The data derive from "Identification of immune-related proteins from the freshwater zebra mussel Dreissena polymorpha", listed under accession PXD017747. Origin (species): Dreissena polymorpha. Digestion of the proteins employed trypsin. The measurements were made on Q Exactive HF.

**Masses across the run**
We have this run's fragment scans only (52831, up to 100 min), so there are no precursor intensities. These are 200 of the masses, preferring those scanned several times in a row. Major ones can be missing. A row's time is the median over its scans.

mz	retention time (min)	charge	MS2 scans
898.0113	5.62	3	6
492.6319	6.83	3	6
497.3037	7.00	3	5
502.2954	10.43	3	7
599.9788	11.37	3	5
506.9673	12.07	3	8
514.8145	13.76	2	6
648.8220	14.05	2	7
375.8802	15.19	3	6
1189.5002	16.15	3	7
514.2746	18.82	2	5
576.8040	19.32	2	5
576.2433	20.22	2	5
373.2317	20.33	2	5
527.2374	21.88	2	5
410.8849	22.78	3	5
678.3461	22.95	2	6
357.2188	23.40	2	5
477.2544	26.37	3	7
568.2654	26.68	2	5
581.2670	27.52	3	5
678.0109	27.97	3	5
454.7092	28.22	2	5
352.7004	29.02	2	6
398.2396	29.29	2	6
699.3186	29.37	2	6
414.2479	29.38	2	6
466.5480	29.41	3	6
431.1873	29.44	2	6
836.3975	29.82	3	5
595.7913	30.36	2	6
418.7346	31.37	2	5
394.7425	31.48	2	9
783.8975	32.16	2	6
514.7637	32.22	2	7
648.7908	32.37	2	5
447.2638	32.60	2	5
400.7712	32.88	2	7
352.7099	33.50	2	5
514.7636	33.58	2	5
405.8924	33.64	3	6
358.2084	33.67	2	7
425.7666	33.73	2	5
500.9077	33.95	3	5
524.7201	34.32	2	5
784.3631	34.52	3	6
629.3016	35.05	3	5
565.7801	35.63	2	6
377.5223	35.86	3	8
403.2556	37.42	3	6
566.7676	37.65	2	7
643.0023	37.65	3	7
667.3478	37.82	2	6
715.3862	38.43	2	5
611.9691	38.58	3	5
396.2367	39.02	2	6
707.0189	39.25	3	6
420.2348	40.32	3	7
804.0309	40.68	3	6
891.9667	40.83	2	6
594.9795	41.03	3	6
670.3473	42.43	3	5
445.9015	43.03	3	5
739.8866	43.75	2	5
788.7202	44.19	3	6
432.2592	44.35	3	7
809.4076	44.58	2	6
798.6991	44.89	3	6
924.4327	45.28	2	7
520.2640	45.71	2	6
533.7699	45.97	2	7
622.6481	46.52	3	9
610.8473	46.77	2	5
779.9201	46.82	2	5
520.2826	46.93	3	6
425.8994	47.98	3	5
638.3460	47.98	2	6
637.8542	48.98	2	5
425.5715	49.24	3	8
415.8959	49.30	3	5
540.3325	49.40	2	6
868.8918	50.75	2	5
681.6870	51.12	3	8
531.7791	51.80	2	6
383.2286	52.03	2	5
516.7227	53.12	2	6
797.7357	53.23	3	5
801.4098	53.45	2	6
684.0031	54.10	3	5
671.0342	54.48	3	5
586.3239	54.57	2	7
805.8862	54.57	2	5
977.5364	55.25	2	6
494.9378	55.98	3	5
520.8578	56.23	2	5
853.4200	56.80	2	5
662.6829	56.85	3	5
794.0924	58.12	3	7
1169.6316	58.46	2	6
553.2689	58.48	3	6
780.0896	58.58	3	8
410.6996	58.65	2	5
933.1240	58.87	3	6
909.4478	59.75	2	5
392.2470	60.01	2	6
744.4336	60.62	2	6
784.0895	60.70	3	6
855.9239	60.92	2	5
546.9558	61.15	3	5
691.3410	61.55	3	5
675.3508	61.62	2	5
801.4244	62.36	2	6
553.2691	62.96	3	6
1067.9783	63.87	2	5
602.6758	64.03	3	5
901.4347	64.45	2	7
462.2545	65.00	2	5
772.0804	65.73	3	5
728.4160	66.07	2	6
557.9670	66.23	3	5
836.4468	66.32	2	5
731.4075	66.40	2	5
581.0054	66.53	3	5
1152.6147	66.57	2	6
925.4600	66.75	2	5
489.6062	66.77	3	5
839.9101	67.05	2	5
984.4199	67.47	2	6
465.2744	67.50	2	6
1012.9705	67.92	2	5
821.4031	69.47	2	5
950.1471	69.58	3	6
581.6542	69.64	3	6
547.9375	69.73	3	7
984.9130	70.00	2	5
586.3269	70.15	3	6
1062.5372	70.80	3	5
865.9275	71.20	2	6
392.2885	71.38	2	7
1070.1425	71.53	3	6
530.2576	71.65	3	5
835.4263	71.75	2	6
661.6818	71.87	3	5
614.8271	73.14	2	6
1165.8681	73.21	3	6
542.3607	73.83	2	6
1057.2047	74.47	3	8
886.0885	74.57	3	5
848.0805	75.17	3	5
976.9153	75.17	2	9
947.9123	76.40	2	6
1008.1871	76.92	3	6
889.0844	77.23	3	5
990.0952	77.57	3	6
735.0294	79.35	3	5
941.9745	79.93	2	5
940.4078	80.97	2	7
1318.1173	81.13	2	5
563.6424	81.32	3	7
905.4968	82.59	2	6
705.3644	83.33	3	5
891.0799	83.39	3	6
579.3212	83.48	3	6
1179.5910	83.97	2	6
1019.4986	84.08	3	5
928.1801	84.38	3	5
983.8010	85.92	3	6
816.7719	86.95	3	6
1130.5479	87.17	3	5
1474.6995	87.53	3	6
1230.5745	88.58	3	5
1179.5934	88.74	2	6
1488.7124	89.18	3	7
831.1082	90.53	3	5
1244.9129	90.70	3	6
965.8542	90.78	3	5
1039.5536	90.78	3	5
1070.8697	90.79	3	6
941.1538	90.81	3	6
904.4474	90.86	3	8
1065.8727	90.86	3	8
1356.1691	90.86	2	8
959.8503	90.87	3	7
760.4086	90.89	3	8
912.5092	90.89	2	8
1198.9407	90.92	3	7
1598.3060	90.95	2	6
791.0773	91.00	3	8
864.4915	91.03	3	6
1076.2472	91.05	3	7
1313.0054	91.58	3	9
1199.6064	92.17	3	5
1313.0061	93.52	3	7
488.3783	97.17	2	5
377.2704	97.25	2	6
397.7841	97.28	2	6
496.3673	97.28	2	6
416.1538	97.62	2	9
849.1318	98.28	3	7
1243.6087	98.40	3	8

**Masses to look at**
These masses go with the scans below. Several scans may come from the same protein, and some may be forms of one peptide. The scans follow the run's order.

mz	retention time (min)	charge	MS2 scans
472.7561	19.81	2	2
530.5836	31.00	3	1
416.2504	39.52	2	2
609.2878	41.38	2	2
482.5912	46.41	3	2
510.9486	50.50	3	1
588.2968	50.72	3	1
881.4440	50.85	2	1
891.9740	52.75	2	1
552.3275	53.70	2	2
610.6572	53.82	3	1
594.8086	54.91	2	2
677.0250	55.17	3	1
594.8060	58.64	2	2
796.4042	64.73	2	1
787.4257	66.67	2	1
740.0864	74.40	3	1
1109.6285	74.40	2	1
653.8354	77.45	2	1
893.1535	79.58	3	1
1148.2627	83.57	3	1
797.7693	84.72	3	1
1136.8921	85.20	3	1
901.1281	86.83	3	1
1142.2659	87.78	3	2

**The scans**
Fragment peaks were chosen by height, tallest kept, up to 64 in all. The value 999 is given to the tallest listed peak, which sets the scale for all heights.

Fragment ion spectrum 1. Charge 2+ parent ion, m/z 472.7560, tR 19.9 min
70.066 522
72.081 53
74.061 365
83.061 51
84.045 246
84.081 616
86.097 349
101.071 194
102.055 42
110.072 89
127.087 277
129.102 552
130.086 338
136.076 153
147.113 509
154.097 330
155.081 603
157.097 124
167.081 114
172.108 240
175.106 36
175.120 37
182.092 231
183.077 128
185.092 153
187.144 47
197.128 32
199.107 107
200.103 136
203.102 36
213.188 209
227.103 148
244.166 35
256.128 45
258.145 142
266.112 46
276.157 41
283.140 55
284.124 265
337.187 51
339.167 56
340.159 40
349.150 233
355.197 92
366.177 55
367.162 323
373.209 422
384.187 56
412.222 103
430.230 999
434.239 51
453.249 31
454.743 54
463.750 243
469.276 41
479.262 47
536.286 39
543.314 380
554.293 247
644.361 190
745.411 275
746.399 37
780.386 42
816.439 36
Matches:
  QATTLGPEK, confident
From: Large ribosomal subunit protein uL10 (DPMN_073037, A0A9D4HDA6)
Labelled peaks: imm. P at 70.066, imm. T at 74.061, imm. E-H2O at 84.045, imm. K-NH3 at 84.081, imm. L/I at 86.097, a(1) at 101.071, imm. E at 102.055, GP-CO internal at 127.087, y(1)-H2O at 129.102, y(1)-NH3 at 130.086, y(1) at 147.113, GP internal at 155.081, a(2) at 172.108, TT-CO internal at 175.106, b(2)-H2O at 182.092, b(2)-NH3 at 183.077, TT-H2O internal at 185.092, PE-CO internal at 199.107, b(2) at 200.103, TT internal at 203.102, PE internal at 227.103, y(2)-H2O at 258.145, y(2) at 276.157, b(3)-H2O at 283.140, b(3)-NH3 at 284.124, y(3)-H2O at 355.197, y(3) at 373.209, b(4)-H2O at 384.187, y(4)-H2O at 412.222, y(4) at 430.230, precursor-H2O++ at 463.750, y(5) at 543.314, b(6)-H2O at 554.293, y(6) at 644.361, y(7) at 745.411, b(8)-H2O at 780.386, y(8) at 816.439

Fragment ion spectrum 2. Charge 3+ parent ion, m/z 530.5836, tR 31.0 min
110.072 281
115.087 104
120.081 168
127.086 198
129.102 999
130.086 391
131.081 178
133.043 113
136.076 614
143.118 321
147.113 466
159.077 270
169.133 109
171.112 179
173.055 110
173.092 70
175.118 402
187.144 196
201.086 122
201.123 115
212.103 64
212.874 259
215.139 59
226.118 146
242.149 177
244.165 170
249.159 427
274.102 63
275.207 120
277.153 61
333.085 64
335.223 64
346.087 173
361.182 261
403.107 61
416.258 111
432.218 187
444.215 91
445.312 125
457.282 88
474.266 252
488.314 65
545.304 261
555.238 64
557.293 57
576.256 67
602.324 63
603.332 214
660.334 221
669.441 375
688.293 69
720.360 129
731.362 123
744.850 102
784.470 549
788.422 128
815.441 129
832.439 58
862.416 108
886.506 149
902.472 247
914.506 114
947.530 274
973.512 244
Matches:
  TGDDDLANKDLAGER, confident
From: Cytoplasmic dynein 1 intermediate chain 2 (DPMN_031507, A0A9D4RI41)
Labelled peaks: a(2) at 131.081, b(2) at 159.077, y(1) at 175.118, LAG internal at 242.149, b(3) at 274.102, DDD internal at 346.087, y(3) at 361.182, GDDD internal at 403.107, y(4) at 432.218, y(5) at 545.304, y(6) at 660.334, y(14)++ at 744.850, y(7) at 788.422, y(8) at 902.472, y(9) at 973.512

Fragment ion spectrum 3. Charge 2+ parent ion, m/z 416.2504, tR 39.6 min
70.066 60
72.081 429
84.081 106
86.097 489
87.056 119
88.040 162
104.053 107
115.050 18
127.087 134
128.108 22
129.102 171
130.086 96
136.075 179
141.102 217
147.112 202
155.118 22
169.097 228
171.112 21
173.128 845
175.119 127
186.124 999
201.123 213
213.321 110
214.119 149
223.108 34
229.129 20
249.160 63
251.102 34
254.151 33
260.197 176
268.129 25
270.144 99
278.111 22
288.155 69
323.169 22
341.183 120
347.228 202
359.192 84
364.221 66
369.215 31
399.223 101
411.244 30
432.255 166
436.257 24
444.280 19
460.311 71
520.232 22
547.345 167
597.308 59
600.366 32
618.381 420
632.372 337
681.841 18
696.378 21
Matches:
  NVASLSLK, probable
From: Large ribosomal subunit protein uL10 (DPMN_073037, A0A9D4HDA6)
Labelled peaks: imm. V at 72.081, imm. K-NH3 at 84.081, imm. L/I at 86.097, a(1) at 87.056, y(1)-H2O at 129.102, y(1)-NH3 at 130.086, y(1) at 147.112, VA internal at 171.112, SL-CO internal at 173.128, a(2) at 186.124, SL internal at 201.123, b(2) at 214.119, y(2) at 260.197, b(3)-NH3 at 268.129, SLS-H2O internal at 270.144, SLS internal at 288.155, y(3) at 347.228, ASLS internal at 359.192, y(4) at 460.311, y(5) at 547.345, y(6)-H2O at 600.366, y(6) at 618.381

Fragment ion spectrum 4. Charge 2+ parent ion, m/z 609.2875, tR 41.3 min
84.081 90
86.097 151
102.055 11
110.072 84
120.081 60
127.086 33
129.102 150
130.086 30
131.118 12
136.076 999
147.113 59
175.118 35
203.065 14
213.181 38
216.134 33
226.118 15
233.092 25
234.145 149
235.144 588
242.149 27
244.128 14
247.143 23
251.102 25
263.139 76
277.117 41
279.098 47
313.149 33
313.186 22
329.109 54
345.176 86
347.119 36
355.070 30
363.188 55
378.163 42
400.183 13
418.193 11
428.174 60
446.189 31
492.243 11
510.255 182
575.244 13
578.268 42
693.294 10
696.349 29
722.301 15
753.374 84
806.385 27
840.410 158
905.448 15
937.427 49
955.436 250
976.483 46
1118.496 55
Matches:
  VYDSGSVFESK, confident
From: Large ribosomal subunit protein uL10 (DPMN_073037, A0A9D4HDA6)
Labelled peaks: imm. K-NH3 at 84.081, imm. E at 102.055, imm. F at 120.081, y(1)-H2O at 129.102, y(1)-NH3 at 130.086, imm. Y at 136.076, y(1) at 147.113, DS internal at 203.065, y(2)-H2O at 216.134, GSV-H2O internal at 226.118, y(2) at 234.145, a(2) at 235.144, GSV internal at 244.128, VF internal at 247.143, YD-CO internal at 251.102, b(2) at 263.139, FE internal at 277.117, YD internal at 279.098, y(3)-H2O at 345.176, DSGS internal at 347.119, y(3) at 363.188, b(3) at 378.163, y(4)-H2O at 492.243, y(4) at 510.255, y(6) at 696.349, y(7) at 753.374, y(8) at 840.410, y(9)-H2O at 937.427, y(9) at 955.436, y(10) at 1118.496

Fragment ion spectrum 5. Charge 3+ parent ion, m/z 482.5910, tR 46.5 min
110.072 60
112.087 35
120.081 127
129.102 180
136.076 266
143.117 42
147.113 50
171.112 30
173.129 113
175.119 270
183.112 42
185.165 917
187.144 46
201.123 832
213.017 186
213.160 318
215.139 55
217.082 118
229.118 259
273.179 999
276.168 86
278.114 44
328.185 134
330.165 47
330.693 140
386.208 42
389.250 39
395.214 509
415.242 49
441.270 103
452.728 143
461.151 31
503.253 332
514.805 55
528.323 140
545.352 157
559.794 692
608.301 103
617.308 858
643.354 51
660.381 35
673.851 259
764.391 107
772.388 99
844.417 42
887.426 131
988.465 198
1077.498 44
Matches:
  VLDITDEDIRTR, confident
From: Large ribosomal subunit protein uL10 (DPMN_073037, A0A9D4HDA6)
Labelled peaks: imm. R-NH3 at 112.087, y(1) at 175.119, a(2) at 185.165, IT-CO internal at 187.144, LD-CO internal at 201.123, b(2) at 213.160, IT internal at 215.139, TD internal at 217.082, LD internal at 229.118, y(4)++ at 273.179, y(2) at 276.168, b(3) at 328.185, DIT internal at 330.165, y(5)++ at 330.693, y(6)-H2O++ at 386.208, y(6)++ at 395.214, y(3)-NH3 at 415.242, b(4) at 441.270, y(7)++ at 452.728, TDED internal at 461.151, y(8)++ at 503.253, y(4)-NH3 at 528.323, y(4) at 545.352, y(9)++ at 559.794, y(10)-H2O++ at 608.301, y(10)++ at 617.308, y(5)-NH3 at 643.354, y(5) at 660.381, y(11)++ at 673.851, y(6)-NH3 at 772.388, y(7)-NH3 at 887.426, y(8)-NH3 at 988.465

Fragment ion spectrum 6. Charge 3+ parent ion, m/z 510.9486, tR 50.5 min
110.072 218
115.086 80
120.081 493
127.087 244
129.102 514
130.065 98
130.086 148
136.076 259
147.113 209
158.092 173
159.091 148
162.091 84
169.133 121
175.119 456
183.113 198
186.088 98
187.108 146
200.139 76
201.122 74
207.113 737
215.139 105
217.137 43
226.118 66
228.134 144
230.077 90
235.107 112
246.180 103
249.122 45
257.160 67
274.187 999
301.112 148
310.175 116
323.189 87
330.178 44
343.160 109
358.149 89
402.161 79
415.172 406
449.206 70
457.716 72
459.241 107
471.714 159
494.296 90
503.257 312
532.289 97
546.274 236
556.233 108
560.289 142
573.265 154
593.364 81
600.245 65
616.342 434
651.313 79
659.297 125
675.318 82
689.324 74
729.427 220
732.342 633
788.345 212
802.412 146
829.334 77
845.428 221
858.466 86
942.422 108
Matches:
  ITKGC[+57.0215]IEILNDVR, confident
From: Large ribosomal subunit protein uL10 (DPMN_073037, A0A9D4HDA6)
Labelled peaks: y(1)-NH3 at 158.092, y(1) at 175.119, b(2) at 215.139, y(2)-NH3 at 257.160, y(2) at 274.187, LND internal at 343.160, KGC[+57.0215]I internal at 459.241, y(4) at 503.257, a(5) at 532.289, b(5) at 560.289, y(5) at 616.342, y(6) at 729.427, b(7) at 802.412, y(7) at 858.466

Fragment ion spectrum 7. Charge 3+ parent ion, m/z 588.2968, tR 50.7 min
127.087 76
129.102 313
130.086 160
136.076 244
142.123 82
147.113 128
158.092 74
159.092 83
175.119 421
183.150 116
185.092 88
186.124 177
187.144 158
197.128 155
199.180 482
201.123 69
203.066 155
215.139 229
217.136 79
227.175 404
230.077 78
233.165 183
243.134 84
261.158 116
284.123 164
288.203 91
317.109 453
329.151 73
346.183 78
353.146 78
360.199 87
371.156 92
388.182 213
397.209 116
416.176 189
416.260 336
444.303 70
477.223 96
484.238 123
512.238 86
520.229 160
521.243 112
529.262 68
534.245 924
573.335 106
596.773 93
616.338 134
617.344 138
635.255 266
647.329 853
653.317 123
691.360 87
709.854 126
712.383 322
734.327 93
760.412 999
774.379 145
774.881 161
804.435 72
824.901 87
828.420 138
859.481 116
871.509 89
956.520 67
Matches:
  LTELIEQC[+57.0215]ESDLRR as its M+1 isotope, probable
From: Calcium uniporter protein (DPMN_035706, A0A9D4RN81)
Labelled peaks: y(1)-NH3 at 158.092, y(1) at 175.119, a(2) at 187.144, b(2)-H2O at 197.128, b(2) at 215.139, y(3) at 444.303, y(9)++ at 596.773, y(10)++ at 653.317, y(11)++ at 709.854, y(12)++ at 774.379, y(12)++ iso1 at 774.881, y(13)++ at 824.901

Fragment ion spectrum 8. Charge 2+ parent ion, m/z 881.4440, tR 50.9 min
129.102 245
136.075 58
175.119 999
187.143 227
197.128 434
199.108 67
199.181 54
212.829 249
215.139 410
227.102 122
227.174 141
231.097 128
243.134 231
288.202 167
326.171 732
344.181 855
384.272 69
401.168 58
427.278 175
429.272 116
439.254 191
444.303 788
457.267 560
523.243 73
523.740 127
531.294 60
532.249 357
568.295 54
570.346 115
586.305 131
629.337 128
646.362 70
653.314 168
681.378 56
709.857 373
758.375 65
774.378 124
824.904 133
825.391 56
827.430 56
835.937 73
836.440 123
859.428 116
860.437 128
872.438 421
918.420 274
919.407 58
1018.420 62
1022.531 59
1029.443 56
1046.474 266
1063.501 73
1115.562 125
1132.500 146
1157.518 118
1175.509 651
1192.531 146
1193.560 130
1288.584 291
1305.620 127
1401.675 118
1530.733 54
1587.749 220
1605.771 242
Matches:
  LTELIEQC[+57.0215]ESDLRR, confident
From: Calcium uniporter protein (DPMN_035706, A0A9D4RN81)
Labelled peaks: y(1) at 175.119, a(2) at 187.143, b(2)-H2O at 197.128, LI-CO internal at 199.181, b(2) at 215.139, LI internal at 227.174, TE internal at 231.097, EL internal at 243.134, b(3)-H2O at 326.171, b(3) at 344.181, y(3)-NH3 at 427.278, a(4) at 429.272, b(4)-H2O at 439.254, y(3) at 444.303, b(4) at 457.267, y(8)-H2O++ at 523.243, y(8)-NH3++ at 523.740, y(8)++ at 532.249, b(5) at 570.346, y(5)-NH3 at 629.337, y(5) at 646.362, y(10)++ at 653.314, b(6)-H2O at 681.378, y(11)++ at 709.857, y(6)-NH3 at 758.375, y(12)++ at 774.378, y(13)++ at 824.904, precursor-H2O++ at 872.438, y(8)-NH3 at 1046.474, y(8) at 1063.501, y(9)-NH3 at 1175.509, y(9) at 1192.531, y(10)-NH3 at 1288.584, y(10) at 1305.620, y(11)-NH3 at 1401.675, y(12)-NH3 at 1530.733

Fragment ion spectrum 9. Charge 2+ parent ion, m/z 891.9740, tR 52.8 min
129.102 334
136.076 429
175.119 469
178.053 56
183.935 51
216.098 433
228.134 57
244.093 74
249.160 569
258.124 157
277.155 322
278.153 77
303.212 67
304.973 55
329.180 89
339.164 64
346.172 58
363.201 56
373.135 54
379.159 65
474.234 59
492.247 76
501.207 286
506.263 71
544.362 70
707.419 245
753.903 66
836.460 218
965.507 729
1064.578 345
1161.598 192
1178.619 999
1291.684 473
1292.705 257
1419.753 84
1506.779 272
Matches:
  LYSQLNVEEYQLKR, confident
From: Calcium uniporter protein (DPMN_035706, A0A9D4RN81)
Labelled peaks: imm. Y at 136.076, y(1) at 175.119, SQ internal at 216.098, LN internal at 228.134, a(2) at 249.160, b(2) at 277.155, y(2) at 303.212, SQL internal at 329.180, b(3)-H2O at 346.172, YSQ internal at 379.159, b(4)-H2O at 474.234, b(4) at 492.247, y(4) at 544.362, y(5) at 707.419, y(12)++ at 753.903, y(6) at 836.460, y(7) at 965.507, y(8) at 1064.578, y(9)-NH3 at 1161.598, y(9) at 1178.619, y(10) at 1291.684, y(11) at 1419.753, y(12) at 1506.779

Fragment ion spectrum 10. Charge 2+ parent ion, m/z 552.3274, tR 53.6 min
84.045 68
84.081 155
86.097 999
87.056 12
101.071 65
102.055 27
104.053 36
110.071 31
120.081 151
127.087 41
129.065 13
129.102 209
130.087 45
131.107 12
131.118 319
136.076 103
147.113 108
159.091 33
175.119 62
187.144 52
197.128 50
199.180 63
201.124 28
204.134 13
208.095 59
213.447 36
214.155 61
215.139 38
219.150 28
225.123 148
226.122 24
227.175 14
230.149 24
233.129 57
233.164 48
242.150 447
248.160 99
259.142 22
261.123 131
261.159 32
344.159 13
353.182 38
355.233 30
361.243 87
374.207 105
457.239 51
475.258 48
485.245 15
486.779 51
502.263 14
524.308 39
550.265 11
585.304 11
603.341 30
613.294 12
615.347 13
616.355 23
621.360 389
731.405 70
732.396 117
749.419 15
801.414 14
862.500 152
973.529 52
Matches:
  LQIQPYLTK, confident
From: Calcium uniporter protein (DPMN_035706, A0A9D4RN81)
Labelled peaks: imm. Q-NH3 at 84.045, imm. K-NH3 at 84.081, imm. L/I at 86.097, imm. Q at 101.071, y(1)-H2O at 129.102, y(1)-NH3 at 130.087, imm. Y at 136.076, y(1) at 147.113, LT-CO internal at 187.144, LT-H2O internal at 197.128, a(2) at 214.155, LT internal at 215.139, b(2)-NH3 at 225.123, y(2)-H2O at 230.149, PY-CO internal at 233.129, b(2) at 242.150, y(2) at 248.160, PY internal at 261.123, b(3) at 355.233, y(3) at 361.243, PYL internal at 374.207, PYLT internal at 475.258, y(8)-H2O++ at 486.779, IQPY internal at 502.263, y(4) at 524.308, y(5) at 621.360, y(6)-H2O at 731.405, y(6)-NH3 at 732.396, y(6) at 749.419, y(7) at 862.500, y(8)-NH3 at 973.529

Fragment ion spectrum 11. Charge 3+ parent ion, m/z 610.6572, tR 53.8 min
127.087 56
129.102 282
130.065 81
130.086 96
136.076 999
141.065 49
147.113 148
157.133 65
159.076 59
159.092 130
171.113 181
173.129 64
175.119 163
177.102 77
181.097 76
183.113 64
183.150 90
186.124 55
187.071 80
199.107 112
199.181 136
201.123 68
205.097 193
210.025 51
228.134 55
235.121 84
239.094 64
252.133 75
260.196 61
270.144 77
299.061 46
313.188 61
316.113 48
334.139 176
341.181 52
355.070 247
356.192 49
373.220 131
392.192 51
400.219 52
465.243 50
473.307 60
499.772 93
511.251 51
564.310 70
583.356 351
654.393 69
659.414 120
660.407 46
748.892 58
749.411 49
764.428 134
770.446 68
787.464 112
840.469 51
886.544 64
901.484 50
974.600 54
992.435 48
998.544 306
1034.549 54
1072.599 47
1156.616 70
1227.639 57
Matches:
  IGYPTAASAPHSIVNGFK, confident
From: Large ribosomal subunit protein uL10 (DPMN_073037, A0A9D4HDA6)
Labelled peaks: y(1)-H2O at 129.102, y(1)-NH3 at 130.086, imm. Y at 136.076, y(1) at 147.113, b(2) at 171.113, PTA-H2O internal at 252.133, PTA internal at 270.144, PTAA internal at 341.181, y(4) at 465.243, y(9)++ at 499.772, y(5) at 564.310, y(15)++ at 748.892, y(7) at 764.428, y(8) at 901.484, y(9) at 998.544, y(11) at 1156.616, y(12) at 1227.639

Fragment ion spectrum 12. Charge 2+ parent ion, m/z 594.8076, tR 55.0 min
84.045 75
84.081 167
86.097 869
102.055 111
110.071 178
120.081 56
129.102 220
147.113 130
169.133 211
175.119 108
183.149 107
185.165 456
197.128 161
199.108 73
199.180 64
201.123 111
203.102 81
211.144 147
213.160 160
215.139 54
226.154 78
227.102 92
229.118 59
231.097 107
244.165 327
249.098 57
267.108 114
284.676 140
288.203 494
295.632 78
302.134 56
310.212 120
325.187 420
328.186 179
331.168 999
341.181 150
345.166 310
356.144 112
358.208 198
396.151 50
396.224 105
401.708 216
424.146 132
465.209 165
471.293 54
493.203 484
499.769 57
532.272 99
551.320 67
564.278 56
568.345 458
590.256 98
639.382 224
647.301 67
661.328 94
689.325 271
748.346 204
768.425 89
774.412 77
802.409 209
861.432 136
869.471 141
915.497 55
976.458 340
Against scan 5, the neutral mass is about 257.15 Da lighter. Shared peaks include that scan's b(2), b(3) and y(1). Moved by the same mass: that scan's y(4) to 288.203 (y(2) here).
Matches:
  VLDITDEDIR, confident
From: Large ribosomal subunit protein uL10 (DPMN_073037, A0A9D4HDA6)
Labelled peaks: imm. E-H2O at 84.045, imm. L/I at 86.097, imm. E at 102.055, y(1) at 175.119, a(2) at 185.165, b(2) at 213.160, y(2) at 288.203, b(3) at 328.186, y(4) at 532.272, y(5) at 647.301, y(6) at 748.346, y(7) at 861.432, y(8) at 976.458

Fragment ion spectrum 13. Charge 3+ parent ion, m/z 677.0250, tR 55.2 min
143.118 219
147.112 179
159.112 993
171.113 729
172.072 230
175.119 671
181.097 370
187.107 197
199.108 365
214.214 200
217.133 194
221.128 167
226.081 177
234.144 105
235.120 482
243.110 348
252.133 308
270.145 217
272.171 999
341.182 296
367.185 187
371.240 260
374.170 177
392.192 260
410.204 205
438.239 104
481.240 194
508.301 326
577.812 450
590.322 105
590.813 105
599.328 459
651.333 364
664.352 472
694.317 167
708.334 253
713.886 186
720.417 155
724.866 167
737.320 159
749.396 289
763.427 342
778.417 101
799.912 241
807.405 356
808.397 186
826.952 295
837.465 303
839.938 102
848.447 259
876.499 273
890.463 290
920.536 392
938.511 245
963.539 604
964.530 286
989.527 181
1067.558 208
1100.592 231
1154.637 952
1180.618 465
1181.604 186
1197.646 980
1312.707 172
Against scan 11, this peptide measures about 199.10 Da heavier. Recurring here: scan 11's b(2). Shifted by that mass: scan 11's y(4) to 664.352 (y(5) here), y(5) to 763.427 (y(6) here), y(7) to 963.539 (y(8) here), y(8) to 1100.592 (y(9) here), y(9) to 1197.646 (y(10) here).
Matches:
  IGYPTAASAPHSIVNGFK[+43.0058]R, probable
From: Large ribosomal subunit protein uL10 (DPMN_073037, A0A9D4HDA6)
Labelled peaks: a(2) at 143.118, b(2) at 171.113, y(1) at 175.119, PTA-H2O internal at 252.133, PTA internal at 270.145, PTAA internal at 341.182, y(10)-H2O++ at 590.322, y(10)-NH3++ at 590.813, y(10)++ at 599.328, y(5) at 664.352, y(13)++ at 713.886, y(14)++ at 749.396, y(6) at 763.427, y(15)++ at 799.912, y(16)-NH3++ at 839.938, y(16)++ at 848.447, y(7) at 876.499, y(8) at 963.539, y(9) at 1100.592, y(10)-NH3 at 1180.618, y(10) at 1197.646

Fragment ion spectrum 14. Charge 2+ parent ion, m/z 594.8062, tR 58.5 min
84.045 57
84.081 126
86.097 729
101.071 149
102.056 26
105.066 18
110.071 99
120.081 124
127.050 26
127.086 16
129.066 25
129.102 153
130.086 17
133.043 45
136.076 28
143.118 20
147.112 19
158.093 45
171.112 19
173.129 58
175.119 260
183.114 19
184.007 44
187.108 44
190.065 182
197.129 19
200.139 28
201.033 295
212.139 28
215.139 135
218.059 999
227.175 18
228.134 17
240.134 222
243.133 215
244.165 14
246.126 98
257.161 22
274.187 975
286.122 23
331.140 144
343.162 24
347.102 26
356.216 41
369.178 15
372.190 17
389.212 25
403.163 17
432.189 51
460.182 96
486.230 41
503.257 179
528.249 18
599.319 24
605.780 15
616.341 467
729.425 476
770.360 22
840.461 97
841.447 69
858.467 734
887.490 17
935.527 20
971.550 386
Compared with scan 6, this peptide measures about 342.23 Da lighter. The peaks in common include scan 6's y(1), y(2), y(4), y(5), y(6) and y(7). Shifted by that mass: that scan's b(5) to 218.059 (b(2) here), b(7) to 460.182 (b(4) here).
Matches:
  GC[+57.0215]IEILNDVR, confident
From: Large ribosomal subunit protein uL10 (DPMN_073037, A0A9D4HDA6)
Labelled peaks: imm. E-H2O at 84.045, imm. L/I at 86.097, imm. E at 102.056, imm. C(cam) at 133.043, y(1)-NH3 at 158.093, y(1) at 175.119, a(2) at 190.065, LN-CO internal at 200.139, IE-CO internal at 215.139, b(2) at 218.059, IL internal at 227.175, LN internal at 228.134, IE internal at 243.133, y(2)-NH3 at 257.161, y(2) at 274.187, b(3) at 331.140, LND internal at 343.162, IEI internal at 356.216, y(3)-NH3 at 372.190, y(3) at 389.212, C[+57.0215]IE internal at 403.163, a(4) at 432.189, b(4) at 460.182, y(4)-NH3 at 486.230, y(4) at 503.257, y(5)-NH3 at 599.319, y(5) at 616.341, y(6) at 729.425, y(7)-H2O at 840.461, y(7)-NH3 at 841.447, y(7) at 858.467, y(8) at 971.550

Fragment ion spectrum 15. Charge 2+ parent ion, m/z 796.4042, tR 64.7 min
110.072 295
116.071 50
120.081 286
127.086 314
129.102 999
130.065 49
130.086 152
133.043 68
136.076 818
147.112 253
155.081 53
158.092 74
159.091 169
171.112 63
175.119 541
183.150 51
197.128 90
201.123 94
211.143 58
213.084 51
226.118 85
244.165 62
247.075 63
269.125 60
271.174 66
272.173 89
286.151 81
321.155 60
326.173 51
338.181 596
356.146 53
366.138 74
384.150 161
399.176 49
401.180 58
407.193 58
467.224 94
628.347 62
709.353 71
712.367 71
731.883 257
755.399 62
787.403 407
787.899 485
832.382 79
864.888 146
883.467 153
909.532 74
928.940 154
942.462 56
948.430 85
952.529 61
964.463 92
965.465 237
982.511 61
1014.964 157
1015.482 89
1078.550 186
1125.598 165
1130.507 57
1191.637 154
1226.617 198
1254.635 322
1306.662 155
Matches:
  ERDLIQQIEEYR, confident
From: Calcium uniporter protein (DPMN_035706, A0A9D4RN81)
Labelled peaks: imm. Y at 136.076, y(1)-NH3 at 158.092, y(1) at 175.119, b(2)-NH3 at 269.125, b(2) at 286.151, y(2)-NH3 at 321.155, y(2) at 338.181, b(3)-NH3 at 384.150, b(3) at 401.180, y(3) at 467.224, y(5) at 709.353, y(11)++ at 731.883, b(6) at 755.399, precursor-H2O++ at 787.403, precursor-NH3++ at 787.899, b(7) at 883.467, y(7)-NH3 at 948.430, y(7) at 965.465, y(8) at 1078.550, b(9) at 1125.598, y(9) at 1191.637, b(10) at 1254.635, y(10) at 1306.662

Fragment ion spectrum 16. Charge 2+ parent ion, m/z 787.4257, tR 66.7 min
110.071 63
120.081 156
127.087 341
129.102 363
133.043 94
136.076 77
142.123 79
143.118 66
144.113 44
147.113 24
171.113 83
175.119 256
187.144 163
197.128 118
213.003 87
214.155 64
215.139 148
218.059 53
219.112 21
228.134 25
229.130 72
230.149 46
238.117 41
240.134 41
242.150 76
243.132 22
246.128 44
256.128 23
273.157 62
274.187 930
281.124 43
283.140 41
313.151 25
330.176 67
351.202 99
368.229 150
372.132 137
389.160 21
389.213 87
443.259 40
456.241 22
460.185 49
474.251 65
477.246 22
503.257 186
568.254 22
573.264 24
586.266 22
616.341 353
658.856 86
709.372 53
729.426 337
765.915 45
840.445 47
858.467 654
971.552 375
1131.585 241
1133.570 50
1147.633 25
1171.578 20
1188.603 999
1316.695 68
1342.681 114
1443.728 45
Relative to scan 6, this peptide measures about 43.01 Da heavier. Recurring here: scan 6's b(2), y(1), y(2), y(4), y(5), y(6) and y(7).
Matches:
  ITK[+43.0058]GC[+57.0215]IEILNDVR, likely
  [+43.0058]-ITKGC[+57.0215]IEILNDVR, unlikely
The fragments leave the site open.
From: Large ribosomal subunit protein uL10 (DPMN_073037, A0A9D4HDA6)
Labelled peaks (best match): imm. C(cam) at 133.043, y(1) at 175.119, a(2) at 187.144, b(2)-H2O at 197.128, b(2) at 215.139, GC[+57.0215] internal at 218.059, LN internal at 228.134, K[+43.0058]G internal at 229.130, IE internal at 243.132, TK[+43.0058] internal at 273.157, y(2) at 274.187, TK[+43.0058]G internal at 330.176, b(3)-H2O at 368.229, K[+43.0058]GC[+57.0215] internal at 389.160, y(3) at 389.213, b(4) at 443.259, ILND internal at 456.241, GC[+57.0215]IE internal at 460.185, y(4) at 503.257, b(5)-NH3 at 586.266, y(5) at 616.341, y(6) at 729.426, y(7) at 858.467, y(8) at 971.552, y(9) at 1131.585, y(10)-NH3 at 1171.578, y(10) at 1188.603, y(11)-NH3 at 1342.681, y(12)-NH3 at 1443.728

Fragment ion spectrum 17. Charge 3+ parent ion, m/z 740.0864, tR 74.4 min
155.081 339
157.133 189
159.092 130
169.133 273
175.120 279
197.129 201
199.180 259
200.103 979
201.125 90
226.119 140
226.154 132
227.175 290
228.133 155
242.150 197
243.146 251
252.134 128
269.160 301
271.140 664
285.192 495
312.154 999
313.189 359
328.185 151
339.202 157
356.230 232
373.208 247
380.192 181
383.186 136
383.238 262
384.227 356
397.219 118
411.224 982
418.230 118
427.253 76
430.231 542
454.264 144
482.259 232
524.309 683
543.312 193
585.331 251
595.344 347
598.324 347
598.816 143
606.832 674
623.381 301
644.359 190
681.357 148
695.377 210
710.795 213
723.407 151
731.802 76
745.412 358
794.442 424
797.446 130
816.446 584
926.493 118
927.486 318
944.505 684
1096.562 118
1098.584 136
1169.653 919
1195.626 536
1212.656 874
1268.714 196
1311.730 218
Relative to scan 1, this peptide measures about 1273.74 Da heavier. The peaks in common include scan 1's y(3), y(4), y(5), y(6), y(7) and y(8).
Matches:
  AGAIAPVDVIVPK[+43.0058]QATTLGPEK, probable
From: Large ribosomal subunit protein uL10 (DPMN_073037, A0A9D4HDA6)
Labelled peaks: GP internal at 155.081, PV-CO internal at 169.133, PV internal at 197.129, b(3) at 200.103, GAI internal at 242.150, PK[+43.0058] internal at 269.160, a(4) at 285.192, PVD internal at 312.154, b(4) at 313.189, DVI internal at 328.185, a(5) at 356.230, y(3) at 373.208, b(5) at 384.227, PK[+43.0058]Q internal at 397.219, PVDV internal at 411.224, VDVI internal at 427.253, y(4) at 430.231, PVDVI internal at 524.309, y(5) at 543.312, y(11)-NH3++ at 598.324, y(11)++ at 606.832, PVDVIV internal at 623.381, y(6) at 644.359, b(8) at 695.377, y(7) at 745.412, b(9) at 794.442, y(8) at 816.446, y(9)-H2O at 926.493, y(9)-NH3 at 927.486, y(9) at 944.505, y(10)-NH3 at 1098.584, y(11)-NH3 at 1195.626, y(11) at 1212.656, y(12) at 1311.730

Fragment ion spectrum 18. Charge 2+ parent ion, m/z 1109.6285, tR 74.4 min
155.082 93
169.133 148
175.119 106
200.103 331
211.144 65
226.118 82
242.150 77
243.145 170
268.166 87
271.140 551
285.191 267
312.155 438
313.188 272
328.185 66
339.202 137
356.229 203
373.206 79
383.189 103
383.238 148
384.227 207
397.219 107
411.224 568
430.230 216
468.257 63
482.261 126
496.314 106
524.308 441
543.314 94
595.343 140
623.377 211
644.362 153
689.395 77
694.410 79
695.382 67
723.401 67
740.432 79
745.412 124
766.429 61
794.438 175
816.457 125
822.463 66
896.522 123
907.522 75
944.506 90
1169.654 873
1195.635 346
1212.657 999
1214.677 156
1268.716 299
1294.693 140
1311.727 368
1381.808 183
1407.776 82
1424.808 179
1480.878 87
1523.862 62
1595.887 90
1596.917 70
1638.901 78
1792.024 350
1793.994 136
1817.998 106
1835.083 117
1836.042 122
Same neutral mass as scan 17, in a different charge state and at about the same time. Recurring here: that scan's y(4), y(5), y(6), y(7), y(8), y(9), y(11) and y(12).
Matches:
  AGAIAPVDVIVPK[+43.0058]QATTLGPEK, probable
From: Large ribosomal subunit protein uL10 (DPMN_073037, A0A9D4HDA6)
Labelled peaks: b(3) at 200.103, GAI internal at 242.150, APV internal at 268.166, a(4) at 285.191, PVD internal at 312.155, b(4) at 313.188, DVI internal at 328.185, a(5) at 356.229, y(3) at 373.206, b(5) at 384.227, PK[+43.0058]Q internal at 397.219, PVDV internal at 411.224, y(4) at 430.230, PK[+43.0058]QA internal at 468.257, PVDVI internal at 524.308, y(5) at 543.314, PVDVIV internal at 623.377, y(6) at 644.362, b(8) at 695.382, y(7) at 745.412, b(9) at 794.438, y(8) at 816.457, b(10) at 907.522, y(9) at 944.506, y(11)-NH3 at 1195.635, y(11) at 1212.657, y(12)-NH3 at 1294.693, y(12) at 1311.727, y(13)-NH3 at 1407.776, y(13) at 1424.808, y(14) at 1523.862, y(15) at 1638.901, y(17)-NH3 at 1817.998

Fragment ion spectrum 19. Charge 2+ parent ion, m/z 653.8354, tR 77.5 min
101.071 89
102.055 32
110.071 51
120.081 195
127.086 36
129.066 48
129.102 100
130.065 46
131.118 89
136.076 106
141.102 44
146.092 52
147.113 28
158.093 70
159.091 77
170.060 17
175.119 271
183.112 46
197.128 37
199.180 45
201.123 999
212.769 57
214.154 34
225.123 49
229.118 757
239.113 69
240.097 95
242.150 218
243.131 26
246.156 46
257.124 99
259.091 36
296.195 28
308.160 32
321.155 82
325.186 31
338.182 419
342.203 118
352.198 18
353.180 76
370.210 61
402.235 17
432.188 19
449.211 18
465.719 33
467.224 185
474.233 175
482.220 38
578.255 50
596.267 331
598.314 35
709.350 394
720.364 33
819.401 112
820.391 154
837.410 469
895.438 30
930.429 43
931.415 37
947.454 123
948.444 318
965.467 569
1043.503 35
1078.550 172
Relative to scan 15, the neutral mass is about 285.14 Da lighter. The peaks in common include scan 15's y(1), y(2), y(3), y(5), y(7) and y(8).
Matches:
  DLIQQIEEYR, confident
From: Calcium uniporter protein (DPMN_035706, A0A9D4RN81)
Labelled peaks: imm. Q at 101.071, imm. E at 102.055, imm. Y at 136.076, y(1)-NH3 at 158.093, y(1) at 175.119, a(2) at 201.123, IQ-CO internal at 214.154, b(2) at 229.118, IQ internal at 242.150, QQ internal at 257.124, EE internal at 259.091, y(2)-NH3 at 321.155, y(2) at 338.182, b(3) at 342.203, IQQ internal at 370.210, y(3)-H2O at 449.211, y(3) at 467.224, y(7)-H2O++ at 474.233, y(4)-H2O at 578.255, y(4) at 596.267, b(5) at 598.314, y(5) at 709.350, y(6)-H2O at 819.401, y(6) at 837.410, y(7)-H2O at 947.454, y(7)-NH3 at 948.444, y(7) at 965.467, y(8) at 1078.550

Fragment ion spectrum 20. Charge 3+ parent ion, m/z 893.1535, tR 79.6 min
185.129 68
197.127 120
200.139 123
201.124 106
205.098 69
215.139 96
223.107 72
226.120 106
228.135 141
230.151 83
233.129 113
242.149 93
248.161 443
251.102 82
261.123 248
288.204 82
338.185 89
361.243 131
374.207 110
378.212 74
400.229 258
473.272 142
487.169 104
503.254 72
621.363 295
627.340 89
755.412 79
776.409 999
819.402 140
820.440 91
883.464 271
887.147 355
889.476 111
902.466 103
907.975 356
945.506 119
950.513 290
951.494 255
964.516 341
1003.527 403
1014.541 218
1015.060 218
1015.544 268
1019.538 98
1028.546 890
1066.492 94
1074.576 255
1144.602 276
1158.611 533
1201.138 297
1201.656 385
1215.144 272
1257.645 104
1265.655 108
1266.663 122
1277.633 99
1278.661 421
Matches:
  ERDLIQQIEEYRLQIQPYLTK as its M+1 isotope, probable
From: Calcium uniporter protein (DPMN_035706, A0A9D4RN81)
Labelled peaks: y(2)-H2O at 230.151, y(2) at 248.161, y(3) at 361.243, PYL internal at 374.207, b(6)++ at 378.212, y(5) at 621.363, b(5) at 627.340, b(6) at 755.412, b(7) at 883.464, precursor-NH3+++ at 887.147, b(14)++ at 907.975, b(15)++ at 964.516, b(16)-H2O++ at 1019.538, b(16)++ at 1028.546, b(18)++ at 1158.611, b(19)++ at 1215.144, b(20)++ at 1265.655

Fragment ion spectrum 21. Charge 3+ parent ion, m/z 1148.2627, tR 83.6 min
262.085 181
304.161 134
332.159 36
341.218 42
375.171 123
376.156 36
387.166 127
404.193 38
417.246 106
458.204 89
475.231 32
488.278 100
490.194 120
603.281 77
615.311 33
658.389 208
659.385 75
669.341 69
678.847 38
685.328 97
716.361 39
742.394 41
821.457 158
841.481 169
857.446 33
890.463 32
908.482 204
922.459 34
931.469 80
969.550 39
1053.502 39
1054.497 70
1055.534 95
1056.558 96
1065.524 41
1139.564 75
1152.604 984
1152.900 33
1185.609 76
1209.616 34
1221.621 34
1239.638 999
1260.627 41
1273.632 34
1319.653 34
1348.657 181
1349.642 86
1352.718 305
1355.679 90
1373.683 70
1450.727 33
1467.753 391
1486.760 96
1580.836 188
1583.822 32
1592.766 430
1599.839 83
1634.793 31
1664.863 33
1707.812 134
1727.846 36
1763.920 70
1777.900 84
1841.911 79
Matches:
  LINTGDKVGASESTLLNM[+15.9949]LDISPFSYGLAIER as its M+2 isotope, confident
From: Large ribosomal subunit protein uL10 (DPMN_073037, A0A9D4HDA6)
Labelled peaks: NM[+15.9949] internal at 262.085, y(2) at 304.161, SPF internal at 332.159, b(3) at 341.218, LNM[+15.9949] internal at 375.171, M[+15.9949]LD internal at 376.156, y(3) at 417.246, y(4) at 488.278, NM[+15.9949]LD internal at 490.194, y(6) at 658.389, b(14)-NH3++ at 678.847, y(7) at 821.457, b(8) at 841.481, b(17)++ at 857.446, y(8)-H2O at 890.463, y(8) at 908.482, b(18)-NH3++ at 922.459, b(10) at 969.550, y(9) at 1055.534, b(11) at 1056.558, y(10) at 1152.604, b(12) at 1185.609, y(11)-H2O at 1221.621, y(11) at 1239.638, y(12) at 1352.718, b(14)-H2O at 1355.679, b(14) at 1373.683, y(13)-NH3 at 1450.727, y(13) at 1467.753, b(15) at 1486.760, y(14) at 1580.836, b(16) at 1599.839, y(15) at 1727.846, y(16)-CH4SO at 1777.900, y(16) at 1841.911

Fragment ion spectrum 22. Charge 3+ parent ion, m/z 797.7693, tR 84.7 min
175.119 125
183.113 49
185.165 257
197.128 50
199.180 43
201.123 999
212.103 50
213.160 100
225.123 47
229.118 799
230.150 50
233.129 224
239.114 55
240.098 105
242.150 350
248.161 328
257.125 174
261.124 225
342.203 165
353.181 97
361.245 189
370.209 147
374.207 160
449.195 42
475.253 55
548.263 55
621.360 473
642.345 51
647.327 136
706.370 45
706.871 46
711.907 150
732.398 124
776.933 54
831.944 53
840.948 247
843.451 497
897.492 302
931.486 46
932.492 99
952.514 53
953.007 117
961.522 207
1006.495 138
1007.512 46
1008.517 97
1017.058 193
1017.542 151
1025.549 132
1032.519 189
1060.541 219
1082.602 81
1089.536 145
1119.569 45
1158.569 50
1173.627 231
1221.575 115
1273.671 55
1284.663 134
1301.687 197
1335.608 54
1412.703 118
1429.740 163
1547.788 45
Compared with scan 10, the neutral mass is about 1287.65 Da heavier. Recurring here: that scan's y(2), y(3) and y(5).
Matches:
  DLIQQIEEYRLQIQPYLTK, confident
From: Calcium uniporter protein (DPMN_035706, A0A9D4RN81)
Labelled peaks: a(2) at 201.123, b(2) at 229.118, y(2)-H2O at 230.150, PY-CO internal at 233.129, IQ internal at 242.150, y(2) at 248.161, QQ internal at 257.125, PY internal at 261.124, b(3) at 342.203, y(3) at 361.245, IQQ internal at 370.209, PYL internal at 374.207, PYLT internal at 475.253, y(5) at 621.360, y(11)++ at 711.907, y(6)-NH3 at 732.398, y(13)-H2O++ at 831.944, y(13)++ at 840.948, y(14)++ at 897.492, y(15)-H2O++ at 952.514, y(15)-NH3++ at 953.007, y(15)++ at 961.522, b(16)-NH3++ at 1007.512, y(16)++ at 1025.549

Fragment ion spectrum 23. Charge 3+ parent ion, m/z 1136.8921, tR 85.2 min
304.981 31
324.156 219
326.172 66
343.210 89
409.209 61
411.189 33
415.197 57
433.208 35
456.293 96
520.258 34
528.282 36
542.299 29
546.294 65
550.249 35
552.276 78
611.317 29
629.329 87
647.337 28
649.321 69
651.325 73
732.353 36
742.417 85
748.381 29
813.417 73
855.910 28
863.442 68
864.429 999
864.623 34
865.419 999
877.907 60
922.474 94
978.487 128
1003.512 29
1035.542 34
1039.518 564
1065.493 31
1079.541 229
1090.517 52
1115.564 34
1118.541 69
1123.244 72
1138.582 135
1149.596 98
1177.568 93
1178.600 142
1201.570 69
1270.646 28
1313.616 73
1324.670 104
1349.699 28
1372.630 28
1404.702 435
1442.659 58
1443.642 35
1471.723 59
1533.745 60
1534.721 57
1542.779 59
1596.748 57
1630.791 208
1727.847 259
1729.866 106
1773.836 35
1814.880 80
Matches:
  SPFTLTINEDTFNISPPEPEVTLPSETFER as its M+1 isotope, probable
From: Calcium uniporter protein (DPMN_035706, A0A9D4RN81)
Labelled peaks: PPE internal at 324.156, PEV internal at 326.172, SPPE internal at 411.189, b(4)-H2O at 415.197, b(4) at 433.208, b(5)-H2O at 528.282, b(5) at 546.294, PPEPE internal at 550.249, y(4) at 552.276, b(6)-H2O at 629.329, b(6) at 647.337, PPEPEV internal at 649.321, b(7)-H2O at 742.417, y(15)-NH3++ at 855.910, y(15)++ at 864.429, y(8) at 978.487, b(9) at 1003.512, y(9) at 1079.541, b(10) at 1118.541, y(10) at 1178.600, b(11)-H2O at 1201.570, y(12) at 1404.702, y(13) at 1533.745, y(14) at 1630.791, y(15) at 1727.847, y(16) at 1814.880

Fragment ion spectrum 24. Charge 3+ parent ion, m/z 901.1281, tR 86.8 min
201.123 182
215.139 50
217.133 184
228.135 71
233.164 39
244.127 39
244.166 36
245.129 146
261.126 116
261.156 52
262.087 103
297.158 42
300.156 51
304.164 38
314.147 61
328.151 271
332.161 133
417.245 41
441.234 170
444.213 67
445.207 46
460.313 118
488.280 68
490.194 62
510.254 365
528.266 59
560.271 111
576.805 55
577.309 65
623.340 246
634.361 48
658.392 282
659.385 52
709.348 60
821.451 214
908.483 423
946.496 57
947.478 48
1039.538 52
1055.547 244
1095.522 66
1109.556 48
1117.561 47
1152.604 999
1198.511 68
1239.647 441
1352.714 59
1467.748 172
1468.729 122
Matches:
  VGASESTLLNM[+15.9949]LDISPFSYGLAIER as its M+2 isotope, confident
From: Large ribosomal subunit protein uL10 (DPMN_073037, A0A9D4HDA6)
Labelled peaks: IS internal at 201.123, TL internal at 215.139, PF-CO internal at 217.133, b(3) at 228.135, PF internal at 245.129, M[+15.9949]L internal at 261.126, NM[+15.9949] internal at 262.087, b(4)-H2O at 297.158, y(2) at 304.164, SPF-H2O internal at 314.147, SPF internal at 332.161, y(3) at 417.245, b(5) at 444.213, y(4) at 488.280, NM[+15.9949]LD internal at 490.194, y(10)++ at 576.805, y(10)++ iso1 at 577.309, y(6) at 658.392, y(7) at 821.451, y(8) at 908.483, y(9) at 1055.547, y(10) at 1152.604, y(11) at 1239.647, y(12) at 1352.714, y(13) at 1467.748

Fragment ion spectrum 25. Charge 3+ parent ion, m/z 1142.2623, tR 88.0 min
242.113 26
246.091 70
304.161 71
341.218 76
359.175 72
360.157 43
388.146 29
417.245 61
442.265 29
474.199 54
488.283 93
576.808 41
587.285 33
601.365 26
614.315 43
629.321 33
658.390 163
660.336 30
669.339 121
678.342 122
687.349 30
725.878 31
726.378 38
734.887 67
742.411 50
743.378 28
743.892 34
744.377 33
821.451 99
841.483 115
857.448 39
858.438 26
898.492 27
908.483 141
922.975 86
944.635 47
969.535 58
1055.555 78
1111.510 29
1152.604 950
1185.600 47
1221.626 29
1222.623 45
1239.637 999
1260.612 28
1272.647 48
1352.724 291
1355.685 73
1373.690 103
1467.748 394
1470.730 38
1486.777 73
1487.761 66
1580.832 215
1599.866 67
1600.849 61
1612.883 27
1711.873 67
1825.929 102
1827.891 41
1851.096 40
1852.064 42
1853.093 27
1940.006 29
Matches:
  LINTGDKVGASESTLLNMLDISPFSYGLAIER, confident
From: Large ribosomal subunit protein uL10 (DPMN_073037, A0A9D4HDA6)
Labelled peaks: NM internal at 246.091, y(2) at 304.161, b(3) at 341.218, LNM internal at 359.175, MLD internal at 360.157, NTGD internal at 388.146, y(3) at 417.245, b(4) at 442.265, NMLD internal at 474.199, y(4) at 488.283, y(10)++ at 576.808, y(5) at 601.365, b(6) at 614.315, y(6) at 658.390, b(14)-H2O++ at 678.342, b(14)++ at 687.349, b(15)-H2O++ at 734.887, b(7) at 742.411, b(15)++ at 743.892, y(7) at 821.451, b(8) at 841.483, b(17)++ at 857.448, b(9) at 898.492, y(8) at 908.483, b(18)++ at 922.975, b(10) at 969.535, y(9) at 1055.555, y(10) at 1152.604, b(12) at 1185.600, y(11)-H2O at 1221.626, y(11)-NH3 at 1222.623, y(11) at 1239.637, b(13) at 1272.647, y(12) at 1352.724, b(14)-H2O at 1355.685, b(14) at 1373.690, y(13) at 1467.748, b(15) at 1486.777, y(14) at 1580.832, b(16) at 1599.866, y(15) at 1711.873, y(16) at 1825.929, b(19)-H2O at 1940.006

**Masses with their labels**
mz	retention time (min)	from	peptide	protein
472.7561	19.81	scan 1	QATTLGPEK	Large ribosomal subunit protein uL10 (A0A9D4HDA6)
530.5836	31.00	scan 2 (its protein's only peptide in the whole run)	TGDDDLANKDLAGER	Cytoplasmic dynein 1 intermediate chain 2 (A0A9D4RI41) (rests on one peptide)
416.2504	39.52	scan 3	NVASLSLK	Large ribosomal subunit protein uL10 (A0A9D4HDA6)
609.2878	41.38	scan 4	VYDSGSVFESK	Large ribosomal subunit protein uL10 (A0A9D4HDA6)
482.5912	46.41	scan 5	VLDITDEDIRTR	Large ribosomal subunit protein uL10 (A0A9D4HDA6)
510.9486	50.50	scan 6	ITKGC[+57.0215]IEILNDVR	Large ribosomal subunit protein uL10 (A0A9D4HDA6)
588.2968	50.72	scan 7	LTELIEQC[+57.0215]ESDLRR as its M+1 isotope	Calcium uniporter protein (A0A9D4RN81)
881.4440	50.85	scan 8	LTELIEQC[+57.0215]ESDLRR	Calcium uniporter protein (A0A9D4RN81)
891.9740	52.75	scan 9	LYSQLNVEEYQLKR	Calcium uniporter protein (A0A9D4RN81)
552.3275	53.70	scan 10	LQIQPYLTK	Calcium uniporter protein (A0A9D4RN81)
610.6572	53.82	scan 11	IGYPTAASAPHSIVNGFK	Large ribosomal subunit protein uL10 (A0A9D4HDA6)
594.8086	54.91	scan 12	VLDITDEDIR	Large ribosomal subunit protein uL10 (A0A9D4HDA6)
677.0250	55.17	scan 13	IGYPTAASAPHSIVNGFK[+43.0058]R	Large ribosomal subunit protein uL10 (A0A9D4HDA6)
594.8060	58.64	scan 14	GC[+57.0215]IEILNDVR	Large ribosomal subunit protein uL10 (A0A9D4HDA6)
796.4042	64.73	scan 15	ERDLIQQIEEYR	Calcium uniporter protein (A0A9D4RN81)
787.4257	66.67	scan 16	ITK[+43.0058]GC[+57.0215]IEILNDVR (site uncertain)	Large ribosomal subunit protein uL10 (A0A9D4HDA6)
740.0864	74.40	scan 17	AGAIAPVDVIVPK[+43.0058]QATTLGPEK	Large ribosomal subunit protein uL10 (A0A9D4HDA6)
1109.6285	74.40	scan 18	AGAIAPVDVIVPK[+43.0058]QATTLGPEK	Large ribosomal subunit protein uL10 (A0A9D4HDA6)
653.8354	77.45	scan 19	DLIQQIEEYR	Calcium uniporter protein (A0A9D4RN81)
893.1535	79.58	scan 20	ERDLIQQIEEYRLQIQPYLTK as its M+1 isotope	Calcium uniporter protein (A0A9D4RN81)
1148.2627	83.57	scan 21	LINTGDKVGASESTLLNM[+15.9949]LDISPFSYGLAIER as its M+2 isotope	Large ribosomal subunit protein uL10 (A0A9D4HDA6)
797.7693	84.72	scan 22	DLIQQIEEYRLQIQPYLTK	Calcium uniporter protein (A0A9D4RN81)
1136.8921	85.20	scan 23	SPFTLTINEDTFNISPPEPEVTLPSETFER as its M+1 isotope	Calcium uniporter protein (A0A9D4RN81)
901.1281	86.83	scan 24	VGASESTLLNM[+15.9949]LDISPFSYGLAIER as its M+2 isotope	Large ribosomal subunit protein uL10 (A0A9D4HDA6)
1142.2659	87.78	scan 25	LINTGDKVGASESTLLNMLDISPFSYGLAIER	Large ribosomal subunit protein uL10 (A0A9D4HDA6)

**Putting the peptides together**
- Scans 1, 3, 4, 5, 6, 11, 12, 13, 14, 16, 17, 18, 21, 24 and 25: 12 peptides of Large ribosomal subunit protein uL10 (DPMN_073037, A0A9D4HDA6). These scans cover residues 26-47, 60-127 and 134-160 of its 183 residues.
- Scans 7, 8, 9, 10, 15, 19, 20, 22 and 23: 8 peptides of Calcium uniporter protein (DPMN_035706, A0A9D4RN81). These scans cover residues 129-158, 169-203 and 303-316 of its 330 residues.